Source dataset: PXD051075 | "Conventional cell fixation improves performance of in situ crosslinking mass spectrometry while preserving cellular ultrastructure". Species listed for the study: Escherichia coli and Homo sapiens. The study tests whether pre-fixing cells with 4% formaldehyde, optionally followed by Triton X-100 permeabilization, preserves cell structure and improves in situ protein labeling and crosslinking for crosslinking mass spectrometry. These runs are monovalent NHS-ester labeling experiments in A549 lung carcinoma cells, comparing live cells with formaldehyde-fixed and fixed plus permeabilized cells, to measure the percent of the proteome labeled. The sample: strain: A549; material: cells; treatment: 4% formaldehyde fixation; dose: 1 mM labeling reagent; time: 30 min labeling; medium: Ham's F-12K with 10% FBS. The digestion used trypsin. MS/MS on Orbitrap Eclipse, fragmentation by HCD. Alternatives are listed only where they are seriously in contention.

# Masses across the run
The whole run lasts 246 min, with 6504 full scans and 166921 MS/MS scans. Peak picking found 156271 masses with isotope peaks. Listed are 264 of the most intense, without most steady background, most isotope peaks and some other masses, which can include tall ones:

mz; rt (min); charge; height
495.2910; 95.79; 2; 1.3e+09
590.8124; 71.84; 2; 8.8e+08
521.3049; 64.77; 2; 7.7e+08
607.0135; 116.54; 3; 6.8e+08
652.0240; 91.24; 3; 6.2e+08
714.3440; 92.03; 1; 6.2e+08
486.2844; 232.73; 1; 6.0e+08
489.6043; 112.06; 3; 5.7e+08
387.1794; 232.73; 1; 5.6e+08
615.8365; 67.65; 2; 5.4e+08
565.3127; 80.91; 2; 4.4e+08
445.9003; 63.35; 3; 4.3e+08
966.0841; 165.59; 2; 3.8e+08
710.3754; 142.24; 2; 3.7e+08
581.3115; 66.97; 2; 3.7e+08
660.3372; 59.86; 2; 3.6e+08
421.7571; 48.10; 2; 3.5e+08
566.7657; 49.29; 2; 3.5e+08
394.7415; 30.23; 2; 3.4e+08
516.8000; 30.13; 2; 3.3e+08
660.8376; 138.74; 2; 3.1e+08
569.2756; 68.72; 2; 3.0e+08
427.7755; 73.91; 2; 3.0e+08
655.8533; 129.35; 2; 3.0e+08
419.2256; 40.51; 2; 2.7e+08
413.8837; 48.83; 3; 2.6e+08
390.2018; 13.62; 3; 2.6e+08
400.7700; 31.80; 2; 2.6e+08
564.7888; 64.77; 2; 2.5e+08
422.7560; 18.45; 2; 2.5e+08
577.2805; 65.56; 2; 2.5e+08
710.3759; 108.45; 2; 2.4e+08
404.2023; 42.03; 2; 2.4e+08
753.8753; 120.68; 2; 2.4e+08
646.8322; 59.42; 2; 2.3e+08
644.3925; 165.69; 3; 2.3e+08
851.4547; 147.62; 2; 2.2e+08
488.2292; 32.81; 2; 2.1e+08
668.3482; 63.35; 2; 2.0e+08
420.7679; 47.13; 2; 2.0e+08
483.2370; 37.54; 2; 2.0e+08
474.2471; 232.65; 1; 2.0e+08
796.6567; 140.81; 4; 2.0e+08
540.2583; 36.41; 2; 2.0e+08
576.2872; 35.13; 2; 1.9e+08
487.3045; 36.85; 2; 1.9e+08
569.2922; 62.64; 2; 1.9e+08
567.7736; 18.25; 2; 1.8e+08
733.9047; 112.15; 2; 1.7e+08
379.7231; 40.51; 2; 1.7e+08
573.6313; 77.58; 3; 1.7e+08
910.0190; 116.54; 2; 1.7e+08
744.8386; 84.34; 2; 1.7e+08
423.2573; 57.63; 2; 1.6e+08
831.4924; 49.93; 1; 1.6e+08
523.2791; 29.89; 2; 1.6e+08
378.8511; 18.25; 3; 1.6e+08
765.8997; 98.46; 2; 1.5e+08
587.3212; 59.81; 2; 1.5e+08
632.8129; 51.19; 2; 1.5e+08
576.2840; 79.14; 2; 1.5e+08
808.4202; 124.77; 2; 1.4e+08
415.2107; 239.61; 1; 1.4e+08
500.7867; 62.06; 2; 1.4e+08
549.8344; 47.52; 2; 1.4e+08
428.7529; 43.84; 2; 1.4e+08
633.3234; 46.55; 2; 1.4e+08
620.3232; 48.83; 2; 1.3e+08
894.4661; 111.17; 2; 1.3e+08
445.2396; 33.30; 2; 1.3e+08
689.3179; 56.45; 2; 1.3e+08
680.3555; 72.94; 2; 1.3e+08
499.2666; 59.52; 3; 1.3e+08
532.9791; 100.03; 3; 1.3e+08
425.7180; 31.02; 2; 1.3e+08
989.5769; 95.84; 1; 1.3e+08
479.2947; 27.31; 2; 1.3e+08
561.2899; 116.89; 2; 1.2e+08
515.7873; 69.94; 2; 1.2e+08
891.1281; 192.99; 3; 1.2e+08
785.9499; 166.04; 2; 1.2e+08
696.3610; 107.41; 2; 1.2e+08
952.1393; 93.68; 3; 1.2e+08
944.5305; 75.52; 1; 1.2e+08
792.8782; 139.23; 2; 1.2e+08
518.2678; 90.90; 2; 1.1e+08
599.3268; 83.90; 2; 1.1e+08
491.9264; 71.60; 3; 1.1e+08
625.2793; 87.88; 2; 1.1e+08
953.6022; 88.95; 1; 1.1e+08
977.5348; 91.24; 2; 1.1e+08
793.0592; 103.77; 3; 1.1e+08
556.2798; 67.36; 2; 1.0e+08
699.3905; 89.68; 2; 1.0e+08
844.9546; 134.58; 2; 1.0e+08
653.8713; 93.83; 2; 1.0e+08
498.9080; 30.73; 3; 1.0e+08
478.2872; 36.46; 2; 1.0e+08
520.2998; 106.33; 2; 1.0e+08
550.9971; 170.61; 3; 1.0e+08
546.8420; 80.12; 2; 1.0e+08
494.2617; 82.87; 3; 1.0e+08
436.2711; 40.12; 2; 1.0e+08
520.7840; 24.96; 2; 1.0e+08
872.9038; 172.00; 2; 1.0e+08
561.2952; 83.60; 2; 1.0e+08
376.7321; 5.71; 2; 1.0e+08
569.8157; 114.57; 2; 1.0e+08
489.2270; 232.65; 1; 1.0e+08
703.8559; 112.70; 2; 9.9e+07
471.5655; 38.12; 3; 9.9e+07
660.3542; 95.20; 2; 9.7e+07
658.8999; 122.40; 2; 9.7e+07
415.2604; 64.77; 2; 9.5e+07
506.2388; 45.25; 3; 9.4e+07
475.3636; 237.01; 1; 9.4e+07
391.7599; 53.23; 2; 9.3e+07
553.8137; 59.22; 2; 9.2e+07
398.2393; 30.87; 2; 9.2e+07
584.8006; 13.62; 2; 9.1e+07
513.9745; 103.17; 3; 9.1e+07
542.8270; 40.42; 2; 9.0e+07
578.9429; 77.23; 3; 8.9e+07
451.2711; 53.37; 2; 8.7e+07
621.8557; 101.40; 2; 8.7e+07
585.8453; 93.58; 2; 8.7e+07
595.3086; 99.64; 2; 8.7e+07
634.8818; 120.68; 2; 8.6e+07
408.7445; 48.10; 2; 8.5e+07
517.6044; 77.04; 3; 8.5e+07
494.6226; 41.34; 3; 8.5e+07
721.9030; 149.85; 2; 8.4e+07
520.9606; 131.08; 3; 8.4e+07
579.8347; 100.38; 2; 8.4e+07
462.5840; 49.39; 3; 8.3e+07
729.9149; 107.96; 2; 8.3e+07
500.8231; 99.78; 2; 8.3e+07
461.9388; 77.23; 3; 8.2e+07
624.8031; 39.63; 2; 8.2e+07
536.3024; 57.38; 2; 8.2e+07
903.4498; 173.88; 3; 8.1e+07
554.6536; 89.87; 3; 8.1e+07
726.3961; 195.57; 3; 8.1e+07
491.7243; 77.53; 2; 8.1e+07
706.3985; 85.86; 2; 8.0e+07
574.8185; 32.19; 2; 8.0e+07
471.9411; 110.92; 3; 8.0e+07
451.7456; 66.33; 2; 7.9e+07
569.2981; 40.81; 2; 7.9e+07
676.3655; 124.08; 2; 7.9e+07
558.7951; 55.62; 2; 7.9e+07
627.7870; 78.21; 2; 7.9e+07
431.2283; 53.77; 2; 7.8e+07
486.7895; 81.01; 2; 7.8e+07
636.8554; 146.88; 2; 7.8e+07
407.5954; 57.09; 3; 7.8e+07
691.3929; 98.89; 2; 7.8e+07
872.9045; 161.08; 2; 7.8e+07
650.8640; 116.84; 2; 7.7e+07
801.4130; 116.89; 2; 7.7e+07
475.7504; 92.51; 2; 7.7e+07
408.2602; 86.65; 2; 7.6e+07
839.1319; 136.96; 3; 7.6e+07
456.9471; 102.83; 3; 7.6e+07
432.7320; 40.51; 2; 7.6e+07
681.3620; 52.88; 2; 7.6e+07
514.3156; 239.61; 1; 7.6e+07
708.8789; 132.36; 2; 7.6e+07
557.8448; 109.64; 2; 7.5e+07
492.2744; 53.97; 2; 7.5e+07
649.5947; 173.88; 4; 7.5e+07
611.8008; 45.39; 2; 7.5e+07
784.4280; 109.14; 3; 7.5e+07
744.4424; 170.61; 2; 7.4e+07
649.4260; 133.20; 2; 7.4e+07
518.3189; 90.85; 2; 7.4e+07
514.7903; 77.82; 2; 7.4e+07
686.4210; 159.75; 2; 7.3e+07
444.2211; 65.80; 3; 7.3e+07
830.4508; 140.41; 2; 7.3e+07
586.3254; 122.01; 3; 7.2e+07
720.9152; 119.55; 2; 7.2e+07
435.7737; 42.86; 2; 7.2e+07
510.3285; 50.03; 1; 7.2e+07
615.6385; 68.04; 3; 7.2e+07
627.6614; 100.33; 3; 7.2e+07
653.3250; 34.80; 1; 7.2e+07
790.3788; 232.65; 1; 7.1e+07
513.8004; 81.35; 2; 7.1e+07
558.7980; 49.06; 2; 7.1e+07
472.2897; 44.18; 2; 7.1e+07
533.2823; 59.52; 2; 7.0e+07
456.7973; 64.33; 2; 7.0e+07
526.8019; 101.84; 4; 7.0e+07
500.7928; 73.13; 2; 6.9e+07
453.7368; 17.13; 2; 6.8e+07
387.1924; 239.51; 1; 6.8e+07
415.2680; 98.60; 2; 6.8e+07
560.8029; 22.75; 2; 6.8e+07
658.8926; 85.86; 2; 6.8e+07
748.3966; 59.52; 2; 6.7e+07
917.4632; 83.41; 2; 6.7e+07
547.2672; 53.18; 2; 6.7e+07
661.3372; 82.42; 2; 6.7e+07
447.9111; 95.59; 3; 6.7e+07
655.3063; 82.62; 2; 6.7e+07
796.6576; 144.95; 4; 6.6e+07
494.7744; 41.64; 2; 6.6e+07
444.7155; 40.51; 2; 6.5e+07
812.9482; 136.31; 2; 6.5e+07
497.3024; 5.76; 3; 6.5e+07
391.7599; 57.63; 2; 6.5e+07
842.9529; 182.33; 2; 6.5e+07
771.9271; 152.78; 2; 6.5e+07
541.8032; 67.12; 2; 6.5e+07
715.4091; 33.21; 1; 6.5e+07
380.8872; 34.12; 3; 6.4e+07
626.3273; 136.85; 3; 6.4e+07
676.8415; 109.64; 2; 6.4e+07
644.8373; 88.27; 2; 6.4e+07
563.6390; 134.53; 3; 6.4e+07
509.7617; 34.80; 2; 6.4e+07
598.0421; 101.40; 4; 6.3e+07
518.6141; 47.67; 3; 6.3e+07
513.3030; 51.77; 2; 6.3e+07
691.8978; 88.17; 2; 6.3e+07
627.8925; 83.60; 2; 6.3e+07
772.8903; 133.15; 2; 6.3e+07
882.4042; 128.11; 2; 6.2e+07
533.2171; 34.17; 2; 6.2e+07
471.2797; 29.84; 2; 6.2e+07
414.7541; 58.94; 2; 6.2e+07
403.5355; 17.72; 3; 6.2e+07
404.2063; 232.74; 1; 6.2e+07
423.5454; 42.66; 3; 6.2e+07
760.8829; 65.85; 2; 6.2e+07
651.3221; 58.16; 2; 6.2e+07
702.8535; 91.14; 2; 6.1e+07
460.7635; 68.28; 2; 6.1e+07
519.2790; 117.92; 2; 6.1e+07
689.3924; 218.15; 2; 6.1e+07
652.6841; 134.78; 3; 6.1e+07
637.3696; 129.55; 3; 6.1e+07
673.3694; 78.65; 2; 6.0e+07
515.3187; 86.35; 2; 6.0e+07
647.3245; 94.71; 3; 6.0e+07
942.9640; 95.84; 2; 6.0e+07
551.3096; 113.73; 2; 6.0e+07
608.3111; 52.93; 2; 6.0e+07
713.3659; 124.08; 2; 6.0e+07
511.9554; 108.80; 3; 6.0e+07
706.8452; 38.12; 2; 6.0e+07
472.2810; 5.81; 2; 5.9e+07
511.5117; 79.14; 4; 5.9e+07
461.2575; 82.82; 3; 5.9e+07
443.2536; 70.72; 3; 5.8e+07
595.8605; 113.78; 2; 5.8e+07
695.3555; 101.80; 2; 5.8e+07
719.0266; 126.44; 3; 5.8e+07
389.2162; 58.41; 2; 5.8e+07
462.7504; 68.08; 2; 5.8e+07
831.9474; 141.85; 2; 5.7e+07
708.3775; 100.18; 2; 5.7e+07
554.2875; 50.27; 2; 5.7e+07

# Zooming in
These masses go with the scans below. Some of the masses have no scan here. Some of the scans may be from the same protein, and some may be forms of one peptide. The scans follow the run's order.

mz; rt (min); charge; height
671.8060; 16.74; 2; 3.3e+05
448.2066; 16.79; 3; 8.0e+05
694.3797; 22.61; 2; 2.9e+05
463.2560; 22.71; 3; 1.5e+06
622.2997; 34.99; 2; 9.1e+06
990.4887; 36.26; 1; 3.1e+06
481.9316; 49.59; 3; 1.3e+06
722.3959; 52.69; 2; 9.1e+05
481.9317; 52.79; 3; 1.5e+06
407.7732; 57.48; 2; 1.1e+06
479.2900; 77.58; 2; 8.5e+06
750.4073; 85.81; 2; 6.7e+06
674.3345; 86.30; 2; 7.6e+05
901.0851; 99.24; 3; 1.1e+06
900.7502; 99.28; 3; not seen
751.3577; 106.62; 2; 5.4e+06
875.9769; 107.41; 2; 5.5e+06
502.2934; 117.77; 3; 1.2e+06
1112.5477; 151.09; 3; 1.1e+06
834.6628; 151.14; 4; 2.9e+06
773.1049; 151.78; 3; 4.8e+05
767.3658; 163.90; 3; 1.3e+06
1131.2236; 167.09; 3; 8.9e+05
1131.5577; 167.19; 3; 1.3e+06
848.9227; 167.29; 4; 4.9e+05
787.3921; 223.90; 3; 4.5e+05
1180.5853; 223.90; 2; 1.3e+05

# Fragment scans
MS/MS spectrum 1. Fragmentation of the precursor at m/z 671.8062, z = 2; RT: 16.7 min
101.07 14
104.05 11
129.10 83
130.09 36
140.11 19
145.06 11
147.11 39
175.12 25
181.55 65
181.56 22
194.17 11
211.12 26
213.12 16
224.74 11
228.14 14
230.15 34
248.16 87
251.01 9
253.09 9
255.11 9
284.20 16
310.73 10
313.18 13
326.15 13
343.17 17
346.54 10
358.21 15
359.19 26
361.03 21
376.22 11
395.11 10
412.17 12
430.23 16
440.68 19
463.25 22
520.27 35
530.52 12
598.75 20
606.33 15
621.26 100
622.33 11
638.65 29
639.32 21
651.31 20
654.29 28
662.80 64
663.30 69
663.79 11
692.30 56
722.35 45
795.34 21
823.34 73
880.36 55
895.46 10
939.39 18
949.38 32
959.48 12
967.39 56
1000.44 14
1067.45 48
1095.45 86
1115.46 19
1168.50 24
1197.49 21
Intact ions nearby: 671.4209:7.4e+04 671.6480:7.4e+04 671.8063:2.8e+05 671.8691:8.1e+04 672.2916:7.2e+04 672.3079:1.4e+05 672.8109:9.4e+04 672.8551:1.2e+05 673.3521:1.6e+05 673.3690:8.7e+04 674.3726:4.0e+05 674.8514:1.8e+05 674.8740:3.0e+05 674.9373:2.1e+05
Best candidate: ARDYDAMGSQTK - 99%
From: RuvB-like 2 (RUVBL2, Q9Y230)
Fragment ions: 621.26: b5, 248.16: y2, 1095.45: b10, 129.10: y1-H2O, 823.34: b7, 663.30: precursor-H2O++ 13C, 662.80: precursor-H2O++, 967.39: b9, 692.30: b6, 880.36: b8, 1067.45: a10, 722.35: y7, 147.11: y1, 130.09: y1-NH3, 520.27: y5, 230.15: y2-H2O, 949.38: b9-H2O, 211.12: b2-NH3, 359.19: y3-NH3, 463.25: y4, 795.34: a7, 651.31: y6, 598.75: b11++, 440.68: b8++, 1115.46: y10, 939.39: a9, 343.17: b3, 358.21: y3-H2O, 101.07: imm. Q, 1000.44: y9, 228.14: b2, 326.15: b3-NH3, 412.17: b7++, 145.06: internal-GS, 376.22: y3, 104.05: imm. M

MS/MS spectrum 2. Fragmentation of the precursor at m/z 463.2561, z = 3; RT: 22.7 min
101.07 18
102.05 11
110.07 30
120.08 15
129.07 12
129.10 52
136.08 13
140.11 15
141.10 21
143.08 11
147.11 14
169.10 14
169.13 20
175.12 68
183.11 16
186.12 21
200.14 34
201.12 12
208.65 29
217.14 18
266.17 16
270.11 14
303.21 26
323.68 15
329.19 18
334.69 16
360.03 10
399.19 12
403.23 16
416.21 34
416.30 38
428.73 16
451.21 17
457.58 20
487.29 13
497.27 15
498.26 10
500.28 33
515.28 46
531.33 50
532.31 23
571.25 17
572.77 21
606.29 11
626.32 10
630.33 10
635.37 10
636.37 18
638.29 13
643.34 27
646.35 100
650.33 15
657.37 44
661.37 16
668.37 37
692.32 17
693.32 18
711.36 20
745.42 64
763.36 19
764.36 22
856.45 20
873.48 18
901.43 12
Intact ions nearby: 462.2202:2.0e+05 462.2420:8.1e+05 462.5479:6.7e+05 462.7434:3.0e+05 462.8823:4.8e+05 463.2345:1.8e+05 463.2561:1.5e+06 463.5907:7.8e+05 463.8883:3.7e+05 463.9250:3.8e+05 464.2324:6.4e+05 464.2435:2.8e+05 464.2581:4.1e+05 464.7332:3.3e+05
Best candidate: KGTEVQVDDIKR - 99%
From: RuvB-like 2 (RUVBL2, Q9Y230)
Fragment ions: 646.35: y5, 175.12: y1, 745.42: y6, 531.33: y4, 515.28: b5, 416.30: y3, 416.21: b4, 200.14: y3-NH3++, 208.65: y3++, 643.34: b6, 303.21: y2, 186.12: b2, 856.45: y7-NH3, 457.58: precursor-NH3+++, 873.48: y7, 101.07: imm. Q, 266.17: y4++, 428.73: y7-NH3++, 323.68: y5++, 497.27: b5-H2O, 169.10: b2-NH3, 487.29: a5, 399.19: b4-NH3, 102.05: imm. E, 626.32: b6-NH3, 630.33: y11++, 498.26: b5-NH3

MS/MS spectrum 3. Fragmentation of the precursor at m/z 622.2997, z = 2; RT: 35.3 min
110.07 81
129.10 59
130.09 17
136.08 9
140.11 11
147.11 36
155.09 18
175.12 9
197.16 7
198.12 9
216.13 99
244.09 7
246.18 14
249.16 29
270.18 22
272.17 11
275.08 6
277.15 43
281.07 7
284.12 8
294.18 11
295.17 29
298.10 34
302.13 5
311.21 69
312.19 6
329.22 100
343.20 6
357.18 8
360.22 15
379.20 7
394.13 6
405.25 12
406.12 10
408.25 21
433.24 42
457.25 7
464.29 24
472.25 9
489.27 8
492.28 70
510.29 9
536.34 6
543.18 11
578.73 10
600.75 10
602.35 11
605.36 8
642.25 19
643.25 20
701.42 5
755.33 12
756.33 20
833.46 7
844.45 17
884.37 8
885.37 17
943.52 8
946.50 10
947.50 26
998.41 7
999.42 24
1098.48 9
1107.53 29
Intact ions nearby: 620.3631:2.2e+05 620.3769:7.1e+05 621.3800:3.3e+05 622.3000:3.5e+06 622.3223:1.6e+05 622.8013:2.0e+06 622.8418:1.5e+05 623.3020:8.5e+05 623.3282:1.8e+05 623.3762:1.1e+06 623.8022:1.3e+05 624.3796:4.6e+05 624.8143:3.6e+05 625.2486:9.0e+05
Best candidate: HC(cam)NMVLENVK - 99%
From: Small nuclear ribonucleoprotein Sm D2 (SNRPD2, P62316)
Fragment ions: 110.07: imm. H, 129.10: y1-H2O, 147.11: y1, 298.10: b2, 642.25: b5, 130.09: y1-NH3, 360.22: y3, 246.18: y2, 755.33: b6, 543.18: b4, 602.35: y5, 946.50: y8, 406.12: internal-C(cam)NM, 489.27: y4, 884.37: b7, 357.18: internal-LEN, 998.41: b8, 394.13: b3-H2O, 343.20: y3-NH3, 701.42: y6

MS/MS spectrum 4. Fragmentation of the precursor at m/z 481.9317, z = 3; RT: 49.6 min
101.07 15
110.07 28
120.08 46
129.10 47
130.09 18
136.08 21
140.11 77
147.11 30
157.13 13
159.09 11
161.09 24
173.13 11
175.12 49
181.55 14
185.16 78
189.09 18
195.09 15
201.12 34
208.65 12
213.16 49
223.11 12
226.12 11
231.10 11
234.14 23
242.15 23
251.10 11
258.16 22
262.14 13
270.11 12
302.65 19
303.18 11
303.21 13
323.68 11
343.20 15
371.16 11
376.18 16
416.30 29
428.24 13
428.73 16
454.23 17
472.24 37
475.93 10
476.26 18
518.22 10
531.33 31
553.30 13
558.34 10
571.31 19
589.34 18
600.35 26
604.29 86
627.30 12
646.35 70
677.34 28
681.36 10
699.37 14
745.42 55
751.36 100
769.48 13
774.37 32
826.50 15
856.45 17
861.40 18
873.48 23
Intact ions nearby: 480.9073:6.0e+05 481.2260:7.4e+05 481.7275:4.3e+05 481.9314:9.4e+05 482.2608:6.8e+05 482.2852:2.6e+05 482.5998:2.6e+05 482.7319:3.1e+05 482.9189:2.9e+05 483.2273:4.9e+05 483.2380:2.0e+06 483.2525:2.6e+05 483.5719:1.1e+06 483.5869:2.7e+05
Relative to scan 2, this peptide measures about 56.03 Da heavier. The peaks in common include that scan's y2, y3, y3++, y4, y5, y5++, y6 and y7. Moved by the same mass: scan 2's b2 to 242.15, b4 to 472.24, b5 to 571.31, b6 to 699.37.
Best candidate: (prop)-KGTEVQVDDIKR - 50% or K(prop)GTEVQVDDIKR - 15%
Localization is not certain.
From: RuvB-like 2 (RUVBL2, Q9Y230), if the peptide is right
Fragment ions for the leading candidate: 646.35: y5, 745.42: y6, 175.12: y1, 472.24: b4, 531.33: y4, 416.30: y3, 242.15: b2, 873.48: y7, 571.31: b5, 476.26: precursor-NH3+++, 454.23: b4-H2O, 856.45: y7-NH3, 428.73: y7-NH3++, 101.07: imm. Q, 343.20: b3, 699.37: b6, 428.24: y7-H2O++, 553.30: b5-H2O, 157.13: a1, 303.21: y2, 208.65: y3++, 323.68: y5++, 681.36: b6-H2O, 475.93: precursor-H2O+++

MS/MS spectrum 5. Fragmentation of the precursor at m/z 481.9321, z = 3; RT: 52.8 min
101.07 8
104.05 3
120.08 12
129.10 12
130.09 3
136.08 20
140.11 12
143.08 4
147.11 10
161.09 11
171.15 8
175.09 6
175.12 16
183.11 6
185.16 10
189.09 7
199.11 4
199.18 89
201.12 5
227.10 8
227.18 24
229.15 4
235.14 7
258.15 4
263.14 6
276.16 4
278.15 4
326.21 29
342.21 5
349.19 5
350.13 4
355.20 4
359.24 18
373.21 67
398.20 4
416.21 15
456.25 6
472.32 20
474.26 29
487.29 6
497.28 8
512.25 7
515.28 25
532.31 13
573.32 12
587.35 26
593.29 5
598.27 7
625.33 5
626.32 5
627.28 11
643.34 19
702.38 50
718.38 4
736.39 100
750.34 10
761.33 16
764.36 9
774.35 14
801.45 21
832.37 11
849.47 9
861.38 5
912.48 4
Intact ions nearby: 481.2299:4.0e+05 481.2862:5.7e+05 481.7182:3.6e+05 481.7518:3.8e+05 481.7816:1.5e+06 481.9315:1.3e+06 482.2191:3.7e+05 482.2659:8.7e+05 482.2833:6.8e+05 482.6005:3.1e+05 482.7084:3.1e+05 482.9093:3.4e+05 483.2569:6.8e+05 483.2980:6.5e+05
Against scan 2, this peptide measures about 56.03 Da heavier. Recurring here: that scan's b4, b5, b6 and y1. Shifted by that mass: scan 2's y2 to 359.24, y3 to 472.32, y4 to 587.35, y5 to 702.38, y6 to 801.45.
Best candidate: KGTEVQVDDIK(prop)R - 90%
From: RuvB-like 2 (RUVBL2, Q9Y230)
Fragment ions: 702.38: y5, 587.35: y4, 515.28: b5, 801.45: y6, 472.32: y3, 643.34: b6, 359.24: y2, 175.12: y1, 416.21: b4, 497.28: b5-H2O, 101.07: imm. Q, 456.25: y7-H2O++, 487.29: a5, 626.32: b6-NH3, 342.21: y2-NH3, 625.33: b6-H2O, 398.20: b4-H2O, 912.48: y7-NH3, 258.15: b5++

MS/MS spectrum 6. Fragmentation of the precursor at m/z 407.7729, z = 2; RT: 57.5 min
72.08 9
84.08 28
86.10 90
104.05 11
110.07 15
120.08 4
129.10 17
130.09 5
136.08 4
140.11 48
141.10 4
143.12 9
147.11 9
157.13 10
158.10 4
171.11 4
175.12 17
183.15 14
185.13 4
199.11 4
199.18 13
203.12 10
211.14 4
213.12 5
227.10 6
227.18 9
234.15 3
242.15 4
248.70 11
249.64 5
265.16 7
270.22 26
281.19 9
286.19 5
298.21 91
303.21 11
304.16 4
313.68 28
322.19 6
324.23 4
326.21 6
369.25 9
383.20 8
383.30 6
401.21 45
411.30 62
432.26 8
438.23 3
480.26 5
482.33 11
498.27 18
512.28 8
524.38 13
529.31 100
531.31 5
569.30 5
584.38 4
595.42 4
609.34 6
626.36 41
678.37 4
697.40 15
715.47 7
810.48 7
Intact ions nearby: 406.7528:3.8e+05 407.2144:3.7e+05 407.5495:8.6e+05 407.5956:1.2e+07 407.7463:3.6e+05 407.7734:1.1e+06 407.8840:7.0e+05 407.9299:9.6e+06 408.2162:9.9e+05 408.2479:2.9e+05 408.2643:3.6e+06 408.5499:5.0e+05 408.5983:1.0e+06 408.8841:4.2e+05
Best candidate: unassigned

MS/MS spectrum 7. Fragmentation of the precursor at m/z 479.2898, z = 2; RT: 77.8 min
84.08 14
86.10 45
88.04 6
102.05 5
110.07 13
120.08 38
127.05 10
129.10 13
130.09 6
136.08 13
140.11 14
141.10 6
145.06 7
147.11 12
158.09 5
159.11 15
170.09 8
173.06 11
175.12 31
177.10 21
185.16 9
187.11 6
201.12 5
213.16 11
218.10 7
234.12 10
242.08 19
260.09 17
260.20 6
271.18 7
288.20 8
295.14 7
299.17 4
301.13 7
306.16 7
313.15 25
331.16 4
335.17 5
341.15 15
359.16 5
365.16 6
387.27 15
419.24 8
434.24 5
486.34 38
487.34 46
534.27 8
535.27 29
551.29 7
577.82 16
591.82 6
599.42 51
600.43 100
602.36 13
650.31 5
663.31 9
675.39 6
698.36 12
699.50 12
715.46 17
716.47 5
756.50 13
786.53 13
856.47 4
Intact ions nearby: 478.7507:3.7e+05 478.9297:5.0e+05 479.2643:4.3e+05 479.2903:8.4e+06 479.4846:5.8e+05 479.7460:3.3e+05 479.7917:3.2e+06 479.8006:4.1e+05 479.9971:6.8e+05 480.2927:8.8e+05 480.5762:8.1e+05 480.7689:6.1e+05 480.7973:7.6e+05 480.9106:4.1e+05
Best candidate: GDSVIVVLR - 99%
From: Small nuclear ribonucleoprotein Sm D2 (SNRPD2, P62316)
Fragment ions: 599.42: y5, 86.10: imm. L/I, 486.34: y4, 175.12: y1, 242.08: b3-H2O, 260.09: b3, 387.27: y3, 341.15: b4-H2O, 173.06: b2, 288.20: y2, 271.18: y2-NH3, 145.06: a2, 88.04: imm. D, 359.16: b4, 158.09: y1-NH3, 331.16: a4

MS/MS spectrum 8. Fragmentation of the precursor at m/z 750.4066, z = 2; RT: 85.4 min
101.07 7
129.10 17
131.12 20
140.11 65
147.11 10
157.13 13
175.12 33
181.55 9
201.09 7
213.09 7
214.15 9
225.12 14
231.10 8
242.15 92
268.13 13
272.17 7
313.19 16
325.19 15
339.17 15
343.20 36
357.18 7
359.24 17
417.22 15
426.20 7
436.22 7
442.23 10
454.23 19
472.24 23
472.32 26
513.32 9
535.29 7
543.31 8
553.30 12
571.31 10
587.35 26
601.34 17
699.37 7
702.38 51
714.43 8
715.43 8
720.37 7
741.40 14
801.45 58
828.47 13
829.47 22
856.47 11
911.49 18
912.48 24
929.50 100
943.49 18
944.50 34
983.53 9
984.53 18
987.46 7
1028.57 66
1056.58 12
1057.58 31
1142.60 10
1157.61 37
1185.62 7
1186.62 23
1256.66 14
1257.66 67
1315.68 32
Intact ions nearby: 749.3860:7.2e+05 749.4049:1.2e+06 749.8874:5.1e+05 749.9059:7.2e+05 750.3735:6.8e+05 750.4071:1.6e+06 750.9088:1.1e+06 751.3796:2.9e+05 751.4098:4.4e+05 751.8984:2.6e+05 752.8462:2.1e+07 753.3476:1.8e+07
Relative to scan 5, the neutral mass is about 56.02 Da heavier. Shared peaks include that scan's y1, y2, y3, y4, y5 and y6. Shifted by that mass: that scan's b4 to 472.24, b5 to 571.31, b6 to 699.37.
Best candidate: K(prop)GTEVQVDDIK(prop)R - 90%
From: RuvB-like 2 (RUVBL2, Q9Y230)
Fragment ions: 929.50: y7, 242.15: b2, 1028.57: y8, 801.45: y6, 702.38: y5, 1157.61: y9, 343.20: b3, 175.12: y1, 1315.68: y11, 472.32: y3, 587.35: y4, 912.48: y7-NH3, 472.24: b4, 454.23: b4-H2O, 911.49: y7-H2O, 359.24: y2, 339.17: internal-EVQ-H2O, 325.19: b3-H2O, 741.40: precursor-H2O++, 225.12: b2-NH3, 157.13: a1, 553.30: b5-H2O, 571.31: b5, 442.23: internal-VQVD, 214.15: a2, 543.31: a5, 231.10: internal-TE, 101.07: imm. Q, 357.18: internal-EVQ, 213.09: internal-TE-H2O, 699.37: b6

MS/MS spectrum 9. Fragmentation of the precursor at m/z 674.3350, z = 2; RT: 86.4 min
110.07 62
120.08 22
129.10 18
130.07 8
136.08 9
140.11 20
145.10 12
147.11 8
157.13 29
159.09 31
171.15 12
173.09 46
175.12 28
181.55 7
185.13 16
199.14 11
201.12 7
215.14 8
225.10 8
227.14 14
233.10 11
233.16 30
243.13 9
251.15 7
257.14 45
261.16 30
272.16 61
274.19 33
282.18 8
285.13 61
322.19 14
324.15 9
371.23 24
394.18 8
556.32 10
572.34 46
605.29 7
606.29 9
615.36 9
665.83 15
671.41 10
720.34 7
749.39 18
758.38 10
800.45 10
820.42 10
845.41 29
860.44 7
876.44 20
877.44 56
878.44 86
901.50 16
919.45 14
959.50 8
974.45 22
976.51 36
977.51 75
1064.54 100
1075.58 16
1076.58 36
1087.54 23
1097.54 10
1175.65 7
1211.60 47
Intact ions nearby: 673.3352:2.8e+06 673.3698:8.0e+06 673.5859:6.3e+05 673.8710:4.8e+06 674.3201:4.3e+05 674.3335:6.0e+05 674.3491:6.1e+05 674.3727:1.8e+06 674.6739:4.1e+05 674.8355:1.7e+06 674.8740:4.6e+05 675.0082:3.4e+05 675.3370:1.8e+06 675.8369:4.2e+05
Best candidate: EMWTEVPK(prop)SGK - 40%
From: Small nuclear ribonucleoprotein Sm D2 (SNRPD2, P62316), if the peptide is right
Fragment ions: 572.34: y5, 159.09: imm. W, 129.10: y1-H2O, 901.50: y8, 233.10: a2, 800.45: y7, 671.41: y6, 147.11: y1

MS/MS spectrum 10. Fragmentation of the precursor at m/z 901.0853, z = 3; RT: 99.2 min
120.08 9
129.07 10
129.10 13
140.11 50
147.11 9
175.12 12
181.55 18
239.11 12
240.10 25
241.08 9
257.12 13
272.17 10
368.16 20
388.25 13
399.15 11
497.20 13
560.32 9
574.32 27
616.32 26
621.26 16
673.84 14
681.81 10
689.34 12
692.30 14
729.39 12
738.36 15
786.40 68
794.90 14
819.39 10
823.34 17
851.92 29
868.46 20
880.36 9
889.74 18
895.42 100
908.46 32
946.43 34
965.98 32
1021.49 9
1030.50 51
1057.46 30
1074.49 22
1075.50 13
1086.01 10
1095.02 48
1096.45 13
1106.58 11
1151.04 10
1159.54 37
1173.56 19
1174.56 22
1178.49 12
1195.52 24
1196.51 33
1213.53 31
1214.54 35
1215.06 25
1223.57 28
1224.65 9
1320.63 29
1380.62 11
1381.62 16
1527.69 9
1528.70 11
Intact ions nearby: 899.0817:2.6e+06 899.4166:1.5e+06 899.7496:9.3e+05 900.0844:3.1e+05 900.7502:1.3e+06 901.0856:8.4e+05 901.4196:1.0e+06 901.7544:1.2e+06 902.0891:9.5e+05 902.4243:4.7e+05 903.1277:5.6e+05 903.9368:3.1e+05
Best candidate: ARDYDAMGSQTK(prop)FVQC(cam)PDGELQK via the M+1 peak - 90%
From: RuvB-like 2 (RUVBL2, Q9Y230)
Fragment ions: 786.40: y7, 946.43: y8, 1057.46: y9-NH3, 1320.63: y11, 574.32: y5, 1174.56: y10 13C, 1074.49: y9, 1173.56: y10, 823.34: b7, 621.26: b5, 1381.62: b12 13C, 692.30: b6, 388.25: y3, 129.10: y1-H2O, 1178.49: b11-H2O, 689.34: y6, 1380.62: b12, 399.15: internal-PDGE, 1528.70: b13 13C, 681.81: b12-H2O++, 120.08: imm. F, 880.36: b8, 147.11: y1, 1527.69: b13

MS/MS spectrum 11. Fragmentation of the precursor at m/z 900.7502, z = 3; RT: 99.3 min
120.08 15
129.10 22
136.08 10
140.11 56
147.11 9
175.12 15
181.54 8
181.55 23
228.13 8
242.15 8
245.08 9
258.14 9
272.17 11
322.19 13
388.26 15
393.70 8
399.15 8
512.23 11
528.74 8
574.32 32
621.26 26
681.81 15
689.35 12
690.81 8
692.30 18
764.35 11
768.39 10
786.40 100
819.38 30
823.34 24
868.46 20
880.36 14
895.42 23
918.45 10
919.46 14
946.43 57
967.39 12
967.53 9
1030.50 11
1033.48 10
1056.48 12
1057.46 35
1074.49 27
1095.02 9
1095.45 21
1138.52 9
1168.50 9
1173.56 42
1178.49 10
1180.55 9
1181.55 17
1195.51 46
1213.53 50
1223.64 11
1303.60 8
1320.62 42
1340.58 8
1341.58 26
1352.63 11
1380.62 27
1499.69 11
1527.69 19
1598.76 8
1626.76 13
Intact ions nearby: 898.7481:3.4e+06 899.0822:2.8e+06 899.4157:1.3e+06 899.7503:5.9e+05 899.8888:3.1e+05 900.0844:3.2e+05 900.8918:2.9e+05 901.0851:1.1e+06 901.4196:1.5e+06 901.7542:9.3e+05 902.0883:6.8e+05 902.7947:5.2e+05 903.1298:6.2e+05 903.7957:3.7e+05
Relative to scan 1, the neutral mass is about 1357.63 Da heavier. Shared peaks include that scan's b5, b6, b7, b8, b9, b10 and y1.
Best candidate: ARDYDAMGSQTK(prop)FVQC(cam)PDGELQK - 90%
From: RuvB-like 2 (RUVBL2, Q9Y230)
Fragment ions: 786.40: y7, 946.43: y8, 1320.62: y11, 1173.56: y10, 1057.46: y9-NH3, 574.32: y5, 1380.62: b12, 1074.49: y9, 621.26: b5, 823.34: b7, 129.10: y1-H2O, 1095.45: b10, 1527.69: b13, 692.30: b6, 388.26: y3, 681.81: b12-H2O++, 120.08: imm. F, 880.36: b8, 1626.76: b14, 967.39: b9, 689.35: y6, 1056.48: y9-H2O, 1499.69: a13, 764.35: b13++, 512.23: internal-PDGEL, 1352.63: a12, 1178.49: b11-H2O, 136.08: imm. Y, 768.39: y7-H2O, 147.11: y1, 258.14: y2-NH3, 690.81: b12++, 399.15: internal-PDGE, 228.13: internal-VQ, 1598.76: a14, 528.74: y9-H2O++, 1303.60: y11-NH3, 393.70: y7++, 242.15: internal-LQ

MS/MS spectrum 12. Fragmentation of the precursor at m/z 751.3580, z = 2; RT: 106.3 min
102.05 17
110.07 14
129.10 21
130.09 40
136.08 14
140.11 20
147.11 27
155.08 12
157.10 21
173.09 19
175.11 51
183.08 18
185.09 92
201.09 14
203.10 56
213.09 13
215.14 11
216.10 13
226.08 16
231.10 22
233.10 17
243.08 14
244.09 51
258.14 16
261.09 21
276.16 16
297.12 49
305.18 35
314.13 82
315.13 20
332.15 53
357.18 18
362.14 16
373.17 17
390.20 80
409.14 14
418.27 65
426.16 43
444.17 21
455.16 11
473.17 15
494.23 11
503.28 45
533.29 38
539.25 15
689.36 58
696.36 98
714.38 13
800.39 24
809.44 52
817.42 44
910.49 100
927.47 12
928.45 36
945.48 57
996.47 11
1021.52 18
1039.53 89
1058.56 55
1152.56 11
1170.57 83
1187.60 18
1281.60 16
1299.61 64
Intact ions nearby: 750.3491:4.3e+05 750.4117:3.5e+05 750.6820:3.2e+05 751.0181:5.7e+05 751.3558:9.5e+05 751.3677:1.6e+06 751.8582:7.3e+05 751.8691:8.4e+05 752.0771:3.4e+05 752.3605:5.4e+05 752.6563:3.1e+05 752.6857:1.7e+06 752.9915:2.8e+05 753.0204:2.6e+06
Best candidate: TTEMETIYDLGTK - 99%
From: RuvB-like 2 (RUVBL2, Q9Y230)
Fragment ions: 910.49: y8, 696.36: y6, 185.09: b2-H2O, 1039.53: y9, 1170.57: y10, 314.13: b3-H2O, 418.27: y4, 1299.61: y11, 203.10: b2, 332.15: b3, 809.44: y7, 175.11: a2, 130.09: y1-NH3, 533.29: y5, 305.18: y3, 147.11: y1, 231.10: internal-TE, 261.09: internal-EM, 129.10: y1-H2O, 1021.52: y9-H2O, 102.05: imm. E, 233.10: internal-EM-CO, 362.14: internal-TEM, 1281.60: y11-H2O, 136.08: imm. Y, 243.08: internal-EM-H2O, 213.09: internal-TE-H2O, 1152.56: y10-H2O, 215.14: internal-TI
Probable co-eluting peptide: EANELQQWINEK (2+), giving 201.09: b2, 276.16: y2, 315.13: b3, 390.20: y3, 444.17: b4, 503.28: y4, 689.36: y5, 817.42: y6, 945.48: y7, 1058.56: y8, 1187.60: y9

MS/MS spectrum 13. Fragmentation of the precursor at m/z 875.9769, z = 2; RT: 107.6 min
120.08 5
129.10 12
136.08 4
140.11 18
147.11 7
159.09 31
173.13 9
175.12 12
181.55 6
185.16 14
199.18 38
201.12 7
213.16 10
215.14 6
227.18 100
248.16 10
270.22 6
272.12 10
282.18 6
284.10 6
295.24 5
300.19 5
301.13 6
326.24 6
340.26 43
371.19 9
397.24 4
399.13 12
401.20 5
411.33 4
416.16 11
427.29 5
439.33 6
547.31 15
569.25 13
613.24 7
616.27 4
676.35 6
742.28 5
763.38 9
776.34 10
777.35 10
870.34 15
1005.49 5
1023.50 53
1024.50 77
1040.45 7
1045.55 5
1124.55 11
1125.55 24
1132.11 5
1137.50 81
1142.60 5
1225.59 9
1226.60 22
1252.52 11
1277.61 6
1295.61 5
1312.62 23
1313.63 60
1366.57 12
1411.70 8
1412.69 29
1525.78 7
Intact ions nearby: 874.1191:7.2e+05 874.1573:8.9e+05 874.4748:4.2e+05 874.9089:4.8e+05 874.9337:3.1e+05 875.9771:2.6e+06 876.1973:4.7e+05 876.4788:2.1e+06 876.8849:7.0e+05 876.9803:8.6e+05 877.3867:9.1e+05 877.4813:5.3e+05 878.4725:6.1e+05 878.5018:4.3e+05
Best candidate: LLIVSTTPYSEK(prop)DTK - 90%
From: RuvB-like 2 (RUVBL2, Q9Y230)
Fragment ions: 227.18: b2, 1023.50: y8, 340.26: b3, 199.18: a2, 1312.62: y11, 547.31: y4, 129.10: y1-H2O, 1124.55: y9, 776.34: internal-PYSEK(prop)D, 248.16: y2, 1225.59: y10, 763.38: y6, 1411.70: y12, 147.11: y1, 439.33: b4, 676.35: y5, 282.18: internal-IVS-H2O, 326.24: internal-LIV, 1005.49: y8-H2O, 300.19: internal-IVS, 401.20: internal-SEK(prop), 136.08: imm. Y, 411.33: a4

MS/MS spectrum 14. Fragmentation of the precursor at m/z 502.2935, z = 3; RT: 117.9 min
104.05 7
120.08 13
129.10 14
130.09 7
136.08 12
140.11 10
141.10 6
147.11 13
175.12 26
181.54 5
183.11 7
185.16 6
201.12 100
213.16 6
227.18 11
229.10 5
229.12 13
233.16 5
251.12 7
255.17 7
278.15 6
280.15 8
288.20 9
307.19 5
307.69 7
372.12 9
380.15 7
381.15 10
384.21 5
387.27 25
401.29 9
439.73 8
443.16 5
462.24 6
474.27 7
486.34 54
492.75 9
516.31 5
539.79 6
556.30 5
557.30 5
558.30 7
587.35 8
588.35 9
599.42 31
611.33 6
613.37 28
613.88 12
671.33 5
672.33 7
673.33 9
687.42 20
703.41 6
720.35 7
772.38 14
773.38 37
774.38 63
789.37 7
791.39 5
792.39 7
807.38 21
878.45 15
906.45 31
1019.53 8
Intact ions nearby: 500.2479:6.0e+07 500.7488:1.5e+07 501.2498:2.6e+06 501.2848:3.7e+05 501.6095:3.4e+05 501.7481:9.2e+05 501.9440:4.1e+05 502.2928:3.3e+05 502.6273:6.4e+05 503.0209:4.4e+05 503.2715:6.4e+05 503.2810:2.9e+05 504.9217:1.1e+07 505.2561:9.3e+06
Compared with scan 7, the neutral mass is about 547.29 Da heavier. Recurring here: scan 7's y1, y2, y3, y4 and y5. Moved by the same mass: that scan's b2 to 720.35 (b6 here), b3 to 807.38 (b7 here), b4 to 906.45 (b8 here).
Best candidate: MFLRGDSVIVVLR - 99%
From: Small nuclear ribonucleoprotein Sm D2 (SNRPD2, P62316)
Fragment ions: 486.34: y4, 599.42: y5, 906.45: b8, 175.12: y1, 387.27: y3, 807.38: b7, 687.42: y12++, 878.45: a8, 120.08: imm. F, 613.88: y11++, 288.20: y2, 1019.53: b9, 720.35: b6, 789.37: b7-H2O, 251.12: a2, 104.05: imm. M

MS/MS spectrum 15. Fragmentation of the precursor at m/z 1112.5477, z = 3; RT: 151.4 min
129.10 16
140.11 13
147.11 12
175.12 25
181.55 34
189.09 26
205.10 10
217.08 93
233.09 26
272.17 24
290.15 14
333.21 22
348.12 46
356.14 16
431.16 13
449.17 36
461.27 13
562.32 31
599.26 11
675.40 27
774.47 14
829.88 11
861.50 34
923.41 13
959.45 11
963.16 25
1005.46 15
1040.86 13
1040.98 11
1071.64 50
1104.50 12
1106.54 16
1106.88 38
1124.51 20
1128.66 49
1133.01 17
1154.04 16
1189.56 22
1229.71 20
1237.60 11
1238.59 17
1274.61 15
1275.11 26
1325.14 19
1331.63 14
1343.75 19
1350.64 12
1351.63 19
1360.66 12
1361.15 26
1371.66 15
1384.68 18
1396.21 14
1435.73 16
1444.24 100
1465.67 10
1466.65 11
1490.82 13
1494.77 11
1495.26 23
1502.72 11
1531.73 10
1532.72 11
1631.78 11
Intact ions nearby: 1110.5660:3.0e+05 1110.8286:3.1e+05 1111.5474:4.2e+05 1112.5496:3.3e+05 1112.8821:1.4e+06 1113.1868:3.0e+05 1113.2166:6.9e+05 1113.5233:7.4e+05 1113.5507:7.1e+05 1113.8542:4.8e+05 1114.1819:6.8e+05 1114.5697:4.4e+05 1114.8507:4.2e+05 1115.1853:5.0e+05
Best candidate: SEMTPEELQKREEEEFNTGPLSVLTQSVK - 99%
From: Small nuclear ribonucleoprotein Sm D2 (SNRPD2, P62316)
Fragment ions: 1444.24: y25++, 217.08: b2, 1071.64: y10, 1128.66: y11, 348.12: b3, 1106.88: precursor-NH3+++, 449.17: b4, 861.50: y8, 562.32: y5, 675.40: y6, 189.09: a2, 233.09: internal-MT, 1495.26: y26++ 13C, 333.21: y3, 1229.71: y12, 1343.75: y13, 1133.01: b19++, 1435.73: y25-NH3++, 1106.54: precursor-H2O+++, 356.14: internal-PEE, 129.10: y1-H2O, 774.47: y7, 431.16: b4-H2O, 923.41: b15++, 1490.82: y14, 461.27: y4, 1104.50: b18++, 147.11: y1, 1494.77: y26++, 205.10: internal-MT-CO

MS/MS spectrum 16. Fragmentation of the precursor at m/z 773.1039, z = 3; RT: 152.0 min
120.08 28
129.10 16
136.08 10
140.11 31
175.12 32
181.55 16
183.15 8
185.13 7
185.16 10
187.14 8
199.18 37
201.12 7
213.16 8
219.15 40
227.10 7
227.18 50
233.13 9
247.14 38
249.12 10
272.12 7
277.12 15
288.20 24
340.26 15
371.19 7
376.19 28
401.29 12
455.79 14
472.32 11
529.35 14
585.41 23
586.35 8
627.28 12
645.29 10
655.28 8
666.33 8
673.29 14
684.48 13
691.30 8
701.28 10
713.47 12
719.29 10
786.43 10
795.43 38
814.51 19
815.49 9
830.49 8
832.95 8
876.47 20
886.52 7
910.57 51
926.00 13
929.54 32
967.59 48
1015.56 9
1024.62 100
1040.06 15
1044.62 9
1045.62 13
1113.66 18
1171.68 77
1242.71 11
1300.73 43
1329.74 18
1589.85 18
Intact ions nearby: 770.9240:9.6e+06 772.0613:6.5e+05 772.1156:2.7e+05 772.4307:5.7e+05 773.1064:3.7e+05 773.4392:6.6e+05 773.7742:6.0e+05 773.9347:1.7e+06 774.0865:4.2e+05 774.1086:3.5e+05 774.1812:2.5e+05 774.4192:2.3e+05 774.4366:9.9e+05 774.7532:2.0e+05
Against scan 13, this peptide measures about 566.35 Da heavier. Shared peaks include scan 13's b2 and b3. Shifted by that mass: that scan's y1 to 713.47 (y5 here), y2 to 814.51 (y6 here), y4 to 1113.66 (y8 here), y5 to 1242.71 (y9 here), y6 to 1329.74 (y10 here).
Best candidate: LLIVSTTPYSEK(prop)DTK(prop)QILR - 90%
From: RuvB-like 2 (RUVBL2, Q9Y230)
Fragment ions: 227.18: b2, 795.43: y12++, 199.18: a2, 175.12: y1, 929.54: y7, 288.20: y2, 814.51: y6, 1589.85: y12, 1329.74: y10, 1113.66: y8, 340.26: b3, 529.35: y4, 713.47: y5, 401.29: y3, 1242.71: y9, 786.43: y12-H2O++, 136.08: imm. Y, 1015.56: b17++

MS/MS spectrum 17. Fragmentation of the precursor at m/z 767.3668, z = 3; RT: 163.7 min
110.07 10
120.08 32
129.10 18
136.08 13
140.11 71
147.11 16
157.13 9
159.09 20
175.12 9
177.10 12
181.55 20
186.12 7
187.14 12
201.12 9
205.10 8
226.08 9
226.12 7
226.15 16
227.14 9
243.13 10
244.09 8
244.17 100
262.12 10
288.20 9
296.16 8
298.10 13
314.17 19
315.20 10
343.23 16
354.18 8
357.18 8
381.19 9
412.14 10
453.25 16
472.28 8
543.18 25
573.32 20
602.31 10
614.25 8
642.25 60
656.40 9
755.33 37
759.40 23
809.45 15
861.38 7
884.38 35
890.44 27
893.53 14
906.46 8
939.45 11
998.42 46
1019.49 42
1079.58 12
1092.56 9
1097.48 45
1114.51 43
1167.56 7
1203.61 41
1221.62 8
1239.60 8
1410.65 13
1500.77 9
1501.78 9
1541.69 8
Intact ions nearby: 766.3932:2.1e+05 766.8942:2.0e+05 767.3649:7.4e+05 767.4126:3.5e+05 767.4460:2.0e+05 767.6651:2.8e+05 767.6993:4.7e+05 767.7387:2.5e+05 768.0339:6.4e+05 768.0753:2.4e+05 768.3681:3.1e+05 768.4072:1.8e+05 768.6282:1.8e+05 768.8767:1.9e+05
Compared with scan 3, the neutral mass is about 1056.49 Da heavier. Shared peaks include that scan's b2, b4, b5, b6, b7, b8 and y1.
Best candidate: HC(cam)NMVLENVK(prop)EMWTEVPK - 90%
From: Small nuclear ribonucleoprotein Sm D2 (SNRPD2, P62316)
Fragment ions: 244.17: y2, 642.25: b5, 998.42: b8, 1097.48: b9, 1019.49: y8, 1203.61: y9, 755.33: b6, 884.38: b7, 890.44: y7, 543.18: b4, 759.40: y6, 159.09: imm. W, 573.32: y5, 314.17: internal-K(prop)E, 129.10: y1-H2O, 226.15: y2-H2O, 147.11: y1, 343.23: y3, 298.10: b2, 1410.65: b11, 243.13: internal-LE, 110.07: imm. H, 412.14: b3, 602.31: y9++, 227.14: y2-NH3, 226.08: internal-EN-H2O, 296.16: internal-K(prop)E-H2O, 1541.69: b12, 244.09: internal-EN, 357.18: internal-LEN, 472.28: y4, 614.25: a5

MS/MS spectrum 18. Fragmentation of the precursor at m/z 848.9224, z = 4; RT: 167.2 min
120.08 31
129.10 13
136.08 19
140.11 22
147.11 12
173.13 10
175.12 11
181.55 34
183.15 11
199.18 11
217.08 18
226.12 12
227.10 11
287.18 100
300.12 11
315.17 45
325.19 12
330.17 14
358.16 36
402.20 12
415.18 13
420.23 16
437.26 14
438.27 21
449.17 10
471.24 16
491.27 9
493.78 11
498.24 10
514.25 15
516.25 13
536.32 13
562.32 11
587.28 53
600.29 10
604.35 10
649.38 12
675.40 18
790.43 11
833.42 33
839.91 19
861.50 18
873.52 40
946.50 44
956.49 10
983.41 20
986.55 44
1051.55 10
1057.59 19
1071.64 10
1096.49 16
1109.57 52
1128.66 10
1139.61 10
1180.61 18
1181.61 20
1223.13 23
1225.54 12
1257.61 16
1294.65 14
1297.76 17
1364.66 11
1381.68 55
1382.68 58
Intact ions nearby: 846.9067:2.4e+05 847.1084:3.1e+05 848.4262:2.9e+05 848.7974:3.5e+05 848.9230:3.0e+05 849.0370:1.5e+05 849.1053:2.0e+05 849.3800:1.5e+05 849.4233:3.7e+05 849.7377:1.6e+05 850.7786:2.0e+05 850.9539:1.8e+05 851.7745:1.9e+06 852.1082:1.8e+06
Best candidate: SEMTPEELQK(prop)REEEEFNTGPLSVLTQSVK via the M+1 peak - 40%
From: Small nuclear ribonucleoprotein Sm D2 (SNRPD2, P62316), if the peptide is right
Fragment ions: 120.08: imm. F, 861.50: y8, 217.08: b2, 675.40: y6, 129.10: y1-H2O, 536.32: y10++, 147.11: y1, 562.32: y5, 449.17: b4, 1128.66: y11, 1071.64: y10

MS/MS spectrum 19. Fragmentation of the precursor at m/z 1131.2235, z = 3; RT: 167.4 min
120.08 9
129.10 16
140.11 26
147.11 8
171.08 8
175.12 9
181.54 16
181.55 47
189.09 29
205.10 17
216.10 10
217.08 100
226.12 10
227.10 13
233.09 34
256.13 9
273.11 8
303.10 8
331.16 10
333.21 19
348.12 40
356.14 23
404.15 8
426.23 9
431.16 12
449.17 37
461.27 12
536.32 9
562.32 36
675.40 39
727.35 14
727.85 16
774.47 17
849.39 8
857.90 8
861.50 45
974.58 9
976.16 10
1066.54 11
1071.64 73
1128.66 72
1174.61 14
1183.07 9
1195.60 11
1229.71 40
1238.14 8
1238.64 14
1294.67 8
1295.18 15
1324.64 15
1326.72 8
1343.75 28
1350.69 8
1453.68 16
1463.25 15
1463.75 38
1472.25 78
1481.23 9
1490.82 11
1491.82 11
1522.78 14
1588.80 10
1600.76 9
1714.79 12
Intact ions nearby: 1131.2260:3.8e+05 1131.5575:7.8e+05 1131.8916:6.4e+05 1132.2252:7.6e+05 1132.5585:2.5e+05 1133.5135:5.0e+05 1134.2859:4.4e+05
Compared with scan 15, the neutral mass is about 56.03 Da heavier. Shared peaks include scan 15's y6, y7, y8, y10, y11, y12, y13 and y14. Moved by the same mass, divided by the ion's charge: that scan's y25++ to 1472.25, y26++ to 1522.78.
Best candidate: SEMTPEELQK(prop)REEEEFNTGPLSVLTQSVK - 90%
From: Small nuclear ribonucleoprotein Sm D2 (SNRPD2, P62316)
Fragment ions: 217.08: b2, 1472.25: y25++, 1071.64: y10, 1128.66: y11, 861.50: y8, 348.12: b3, 1229.71: y12, 675.40: y6, 1463.75: y25-NH3++, 449.17: b4, 562.32: y5, 233.09: internal-MT, 189.09: a2, 1343.75: y13, 356.14: internal-PEE, 333.21: y3, 774.47: y7, 205.10: internal-MT-CO, 129.10: y1-H2O, 1463.25: y25-H2O++, 1295.18: y22++ 13C, 1522.78: y26++, 1238.64: y21++ 13C, 227.10: internal-PE, 461.27: y4, 431.16: b4-H2O, 1491.82: y14 13C, 1490.82: y14, 216.10: internal-NT, 120.08: imm. F, 536.32: y10++, 974.58: y9, 256.13: internal-TGP, 1326.72: y13-NH3, 1350.69: y23-NH3++, 1238.14: y21++, 1294.67: y22++, 147.11: y1

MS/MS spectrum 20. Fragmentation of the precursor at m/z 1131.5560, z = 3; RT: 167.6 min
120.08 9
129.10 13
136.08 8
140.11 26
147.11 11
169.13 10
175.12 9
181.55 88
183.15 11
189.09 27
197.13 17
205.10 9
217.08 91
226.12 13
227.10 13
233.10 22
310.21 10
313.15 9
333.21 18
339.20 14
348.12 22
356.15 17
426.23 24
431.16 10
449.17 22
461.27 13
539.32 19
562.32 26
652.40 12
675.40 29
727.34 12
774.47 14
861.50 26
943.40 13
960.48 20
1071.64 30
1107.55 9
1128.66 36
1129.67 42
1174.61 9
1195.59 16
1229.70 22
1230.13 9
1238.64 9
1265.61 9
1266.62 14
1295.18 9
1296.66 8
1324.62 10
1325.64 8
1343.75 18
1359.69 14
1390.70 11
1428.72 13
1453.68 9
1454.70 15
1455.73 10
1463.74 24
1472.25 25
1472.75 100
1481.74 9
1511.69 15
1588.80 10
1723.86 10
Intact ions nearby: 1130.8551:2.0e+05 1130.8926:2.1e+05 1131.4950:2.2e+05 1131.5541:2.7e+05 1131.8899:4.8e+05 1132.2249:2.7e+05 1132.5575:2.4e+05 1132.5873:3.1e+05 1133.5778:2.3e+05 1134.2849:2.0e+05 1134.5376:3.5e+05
Relative to scan 15, the neutral mass is about 57.02 Da heavier. Shared peaks include scan 15's y5, y6, y7, y8, y10, y11, y12 and y13. Shifted by that mass, divided by the ion's charge: that scan's y25++ to 1472.75.
Best candidate: SEMTPEELQK(cam)REEEEFNTGPLSVLTQSVK - 50% or SEMTPEELQKREEEE(cam)FNTGPLSVLTQSVK - 5%
Localization is not certain.
From: Small nuclear ribonucleoprotein Sm D2 (SNRPD2, P62316), if the peptide is right
Fragment ions for the leading candidate: 1472.75: y25++, 217.08: b2, 1129.67: y11 13C, 1128.66: y11, 1071.64: y10, 675.40: y6, 189.09: a2, 861.50: y8, 562.32: y5, 1463.74: y25-H2O++, 348.12: b3, 1229.70: y12, 449.17: b4, 233.10: internal-MT, 1343.75: y13, 333.21: y3, 356.15: internal-PEE, 774.47: y7, 227.10: internal-PE, 461.27: y4, 129.10: y1-H2O, 943.40: b15-NH3++, 147.11: y1, 431.16: b4-H2O, 1588.80: y27++, 205.10: internal-MT-CO, 1238.64: y21++, 120.08: imm. F, 1174.61: y20++, 1230.13: y21-NH3++, 1295.18: y22++

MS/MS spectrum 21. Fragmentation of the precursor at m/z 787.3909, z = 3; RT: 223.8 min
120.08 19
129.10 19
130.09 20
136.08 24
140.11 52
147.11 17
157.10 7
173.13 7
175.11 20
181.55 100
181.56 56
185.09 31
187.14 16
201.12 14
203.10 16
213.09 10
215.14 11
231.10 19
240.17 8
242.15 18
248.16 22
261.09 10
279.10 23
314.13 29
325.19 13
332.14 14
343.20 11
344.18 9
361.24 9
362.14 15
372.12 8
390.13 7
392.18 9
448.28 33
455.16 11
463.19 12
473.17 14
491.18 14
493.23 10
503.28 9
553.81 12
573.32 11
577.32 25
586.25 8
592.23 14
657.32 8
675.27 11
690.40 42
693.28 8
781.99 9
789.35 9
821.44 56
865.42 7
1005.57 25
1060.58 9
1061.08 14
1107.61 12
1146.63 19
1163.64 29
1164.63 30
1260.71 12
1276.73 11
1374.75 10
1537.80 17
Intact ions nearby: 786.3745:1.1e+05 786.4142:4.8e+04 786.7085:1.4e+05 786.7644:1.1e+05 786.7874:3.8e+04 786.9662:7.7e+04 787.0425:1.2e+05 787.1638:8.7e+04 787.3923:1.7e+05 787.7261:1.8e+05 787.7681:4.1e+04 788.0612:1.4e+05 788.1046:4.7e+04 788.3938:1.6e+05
Compared with scan 12, the neutral mass is about 858.45 Da heavier. Recurring here: that scan's b2, b3 and y1. Shifted by that mass: scan 12's y3 to 1163.64 (y10 here).
Best candidate: TTEMETIYDLGTK(prop)MIESLTK - 90%
From: RuvB-like 2 (RUVBL2, Q9Y230)
Fragment ions: 821.44: y7, 690.40: y6, 448.28: y4, 185.09: b2-H2O, 1164.63: y10 13C, 314.13: b3-H2O, 1163.64: y10, 1005.57: y8, 577.32: y5, 136.08: imm. Y, 279.10: internal-YD, 248.16: y2, 130.09: y1-NH3, 175.11: a2, 129.10: y1-H2O, 231.10: internal-TE, 147.11: y1, 203.10: b2, 187.14: internal-TI-CO, 362.14: internal-TEM, 201.12: internal-SL, 491.18: internal-TEME, 592.23: b5, 332.14: b3, 325.19: internal-GTK(prop)-H2O, 463.19: b4, 553.81: y9++, 215.14: internal-TI, 573.32: y10-H2O++, 343.20: internal-GTK(prop), 675.27: b6-H2O, 261.09: internal-EM, 213.09: internal-TE-H2O, 493.23: internal-TIYD, 392.18: internal-IYD, 361.24: y3, 503.28: y8++, 344.18: internal-ETI, 372.12: internal-EME-H2O, 693.28: b6, 390.13: internal-EME, 173.13: internal-SL-CO

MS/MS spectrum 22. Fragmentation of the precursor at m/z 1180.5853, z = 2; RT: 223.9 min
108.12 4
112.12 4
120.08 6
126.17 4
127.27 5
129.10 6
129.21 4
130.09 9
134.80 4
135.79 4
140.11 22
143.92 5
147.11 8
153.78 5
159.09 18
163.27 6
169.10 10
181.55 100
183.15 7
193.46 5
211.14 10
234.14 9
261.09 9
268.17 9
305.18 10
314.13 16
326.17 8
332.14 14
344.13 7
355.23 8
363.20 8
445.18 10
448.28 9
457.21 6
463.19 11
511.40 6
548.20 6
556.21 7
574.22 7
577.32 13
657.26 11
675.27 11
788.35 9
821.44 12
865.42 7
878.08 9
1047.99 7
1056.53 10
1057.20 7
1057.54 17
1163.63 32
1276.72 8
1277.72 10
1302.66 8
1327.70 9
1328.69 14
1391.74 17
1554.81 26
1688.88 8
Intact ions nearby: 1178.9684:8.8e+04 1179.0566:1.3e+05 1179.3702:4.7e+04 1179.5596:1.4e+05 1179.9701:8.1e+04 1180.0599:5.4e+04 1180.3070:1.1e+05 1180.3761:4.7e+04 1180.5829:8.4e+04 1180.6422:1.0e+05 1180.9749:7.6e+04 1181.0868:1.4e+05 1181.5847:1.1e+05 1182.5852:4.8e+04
Same neutral mass as scan 21, at another charge and at about the same time. The peaks in common include scan 21's b3, b4, y1, y4, y5, y7 and y10.
Best candidate: TTEMETIYDLGTK(prop)MIESLTK - 90%
From: RuvB-like 2 (RUVBL2, Q9Y230)
Fragment ions: 1163.63: y10, 1554.81: y13, 1391.74: y12, 314.13: b3-H2O, 332.14: b3, 577.32: y5, 821.44: y7, 675.27: b6-H2O, 463.19: b4, 445.18: b4-H2O, 1277.72: y11 13C, 788.35: b7-H2O, 130.09: y1-NH3, 448.28: y4, 1276.72: y11, 147.11: y1, 574.22: b5-H2O, 129.10: y1-H2O

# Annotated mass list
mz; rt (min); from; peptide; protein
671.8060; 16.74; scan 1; ARDYDAMGSQTK; RUVBL2
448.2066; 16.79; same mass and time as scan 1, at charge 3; ARDYDAMGSQTK; RUVBL2
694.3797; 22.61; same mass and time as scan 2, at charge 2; KGTEVQVDDIKR; RUVBL2
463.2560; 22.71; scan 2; KGTEVQVDDIKR; RUVBL2
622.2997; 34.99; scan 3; HC(cam)NMVLENVK; SNRPD2
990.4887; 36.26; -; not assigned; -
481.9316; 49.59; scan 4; (prop)-KGTEVQVDDIKR (uncertain); RUVBL2, if the peptide is right
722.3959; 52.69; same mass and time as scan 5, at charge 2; KGTEVQVDDIK(prop)R; RUVBL2
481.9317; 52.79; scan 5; KGTEVQVDDIK(prop)R; RUVBL2
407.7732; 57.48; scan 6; not assigned; -
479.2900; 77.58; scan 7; GDSVIVVLR; SNRPD2
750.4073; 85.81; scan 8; K(prop)GTEVQVDDIK(prop)R; RUVBL2
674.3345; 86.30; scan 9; EMWTEVPK(prop)SGK (only a guess); SNRPD2, if the peptide is right
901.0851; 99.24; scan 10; ARDYDAMGSQTK(prop)FVQC(cam)PDGELQK via the M+1 peak; RUVBL2
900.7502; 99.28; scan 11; ARDYDAMGSQTK(prop)FVQC(cam)PDGELQK; RUVBL2
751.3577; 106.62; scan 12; TTEMETIYDLGTK; RUVBL2
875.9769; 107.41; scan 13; LLIVSTTPYSEK(prop)DTK; RUVBL2
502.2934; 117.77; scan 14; MFLRGDSVIVVLR; SNRPD2
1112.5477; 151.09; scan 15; SEMTPEELQKREEEEFNTGPLSVLTQSVK; SNRPD2
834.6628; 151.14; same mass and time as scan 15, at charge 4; SEMTPEELQKREEEEFNTGPLSVLTQSVK; SNRPD2
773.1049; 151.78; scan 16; LLIVSTTPYSEK(prop)DTK(prop)QILR; RUVBL2
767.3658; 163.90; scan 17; HC(cam)NMVLENVK(prop)EMWTEVPK; SNRPD2
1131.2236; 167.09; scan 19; SEMTPEELQK(prop)REEEEFNTGPLSVLTQSVK; SNRPD2
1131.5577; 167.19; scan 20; SEMTPEELQK(cam)REEEEFNTGPLSVLTQSVK (uncertain); SNRPD2, if the peptide is right
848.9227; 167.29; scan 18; SEMTPEELQK(prop)REEEEFNTGPLSVLTQSVK via the M+1 peak (only a guess); SNRPD2, if the peptide is right
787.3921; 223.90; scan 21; TTEMETIYDLGTK(prop)MIESLTK; RUVBL2
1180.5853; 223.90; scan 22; TTEMETIYDLGTK(prop)MIESLTK; RUVBL2

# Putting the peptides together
- Scans 1, 2, 5, 8, 10, 11, 12, 13, 16, 21 and 22: 7 peptides of RuvB-like 2 (RUVBL2, Q9Y230). These scans cover residues 165-184, 212-234, 354-372 and 417-428 of its 463 residues. Scan 4 may belong here too.
- Scans 3, 7, 14, 15, 17 and 19: 5 peptides of Small nuclear ribonucleoprotein Sm D2 (SNRPD2, P62316). These scans cover residues 9-37, 62-79 and 99-111 of its 118 residues. Scans 9, 18 and 20 may belong here too.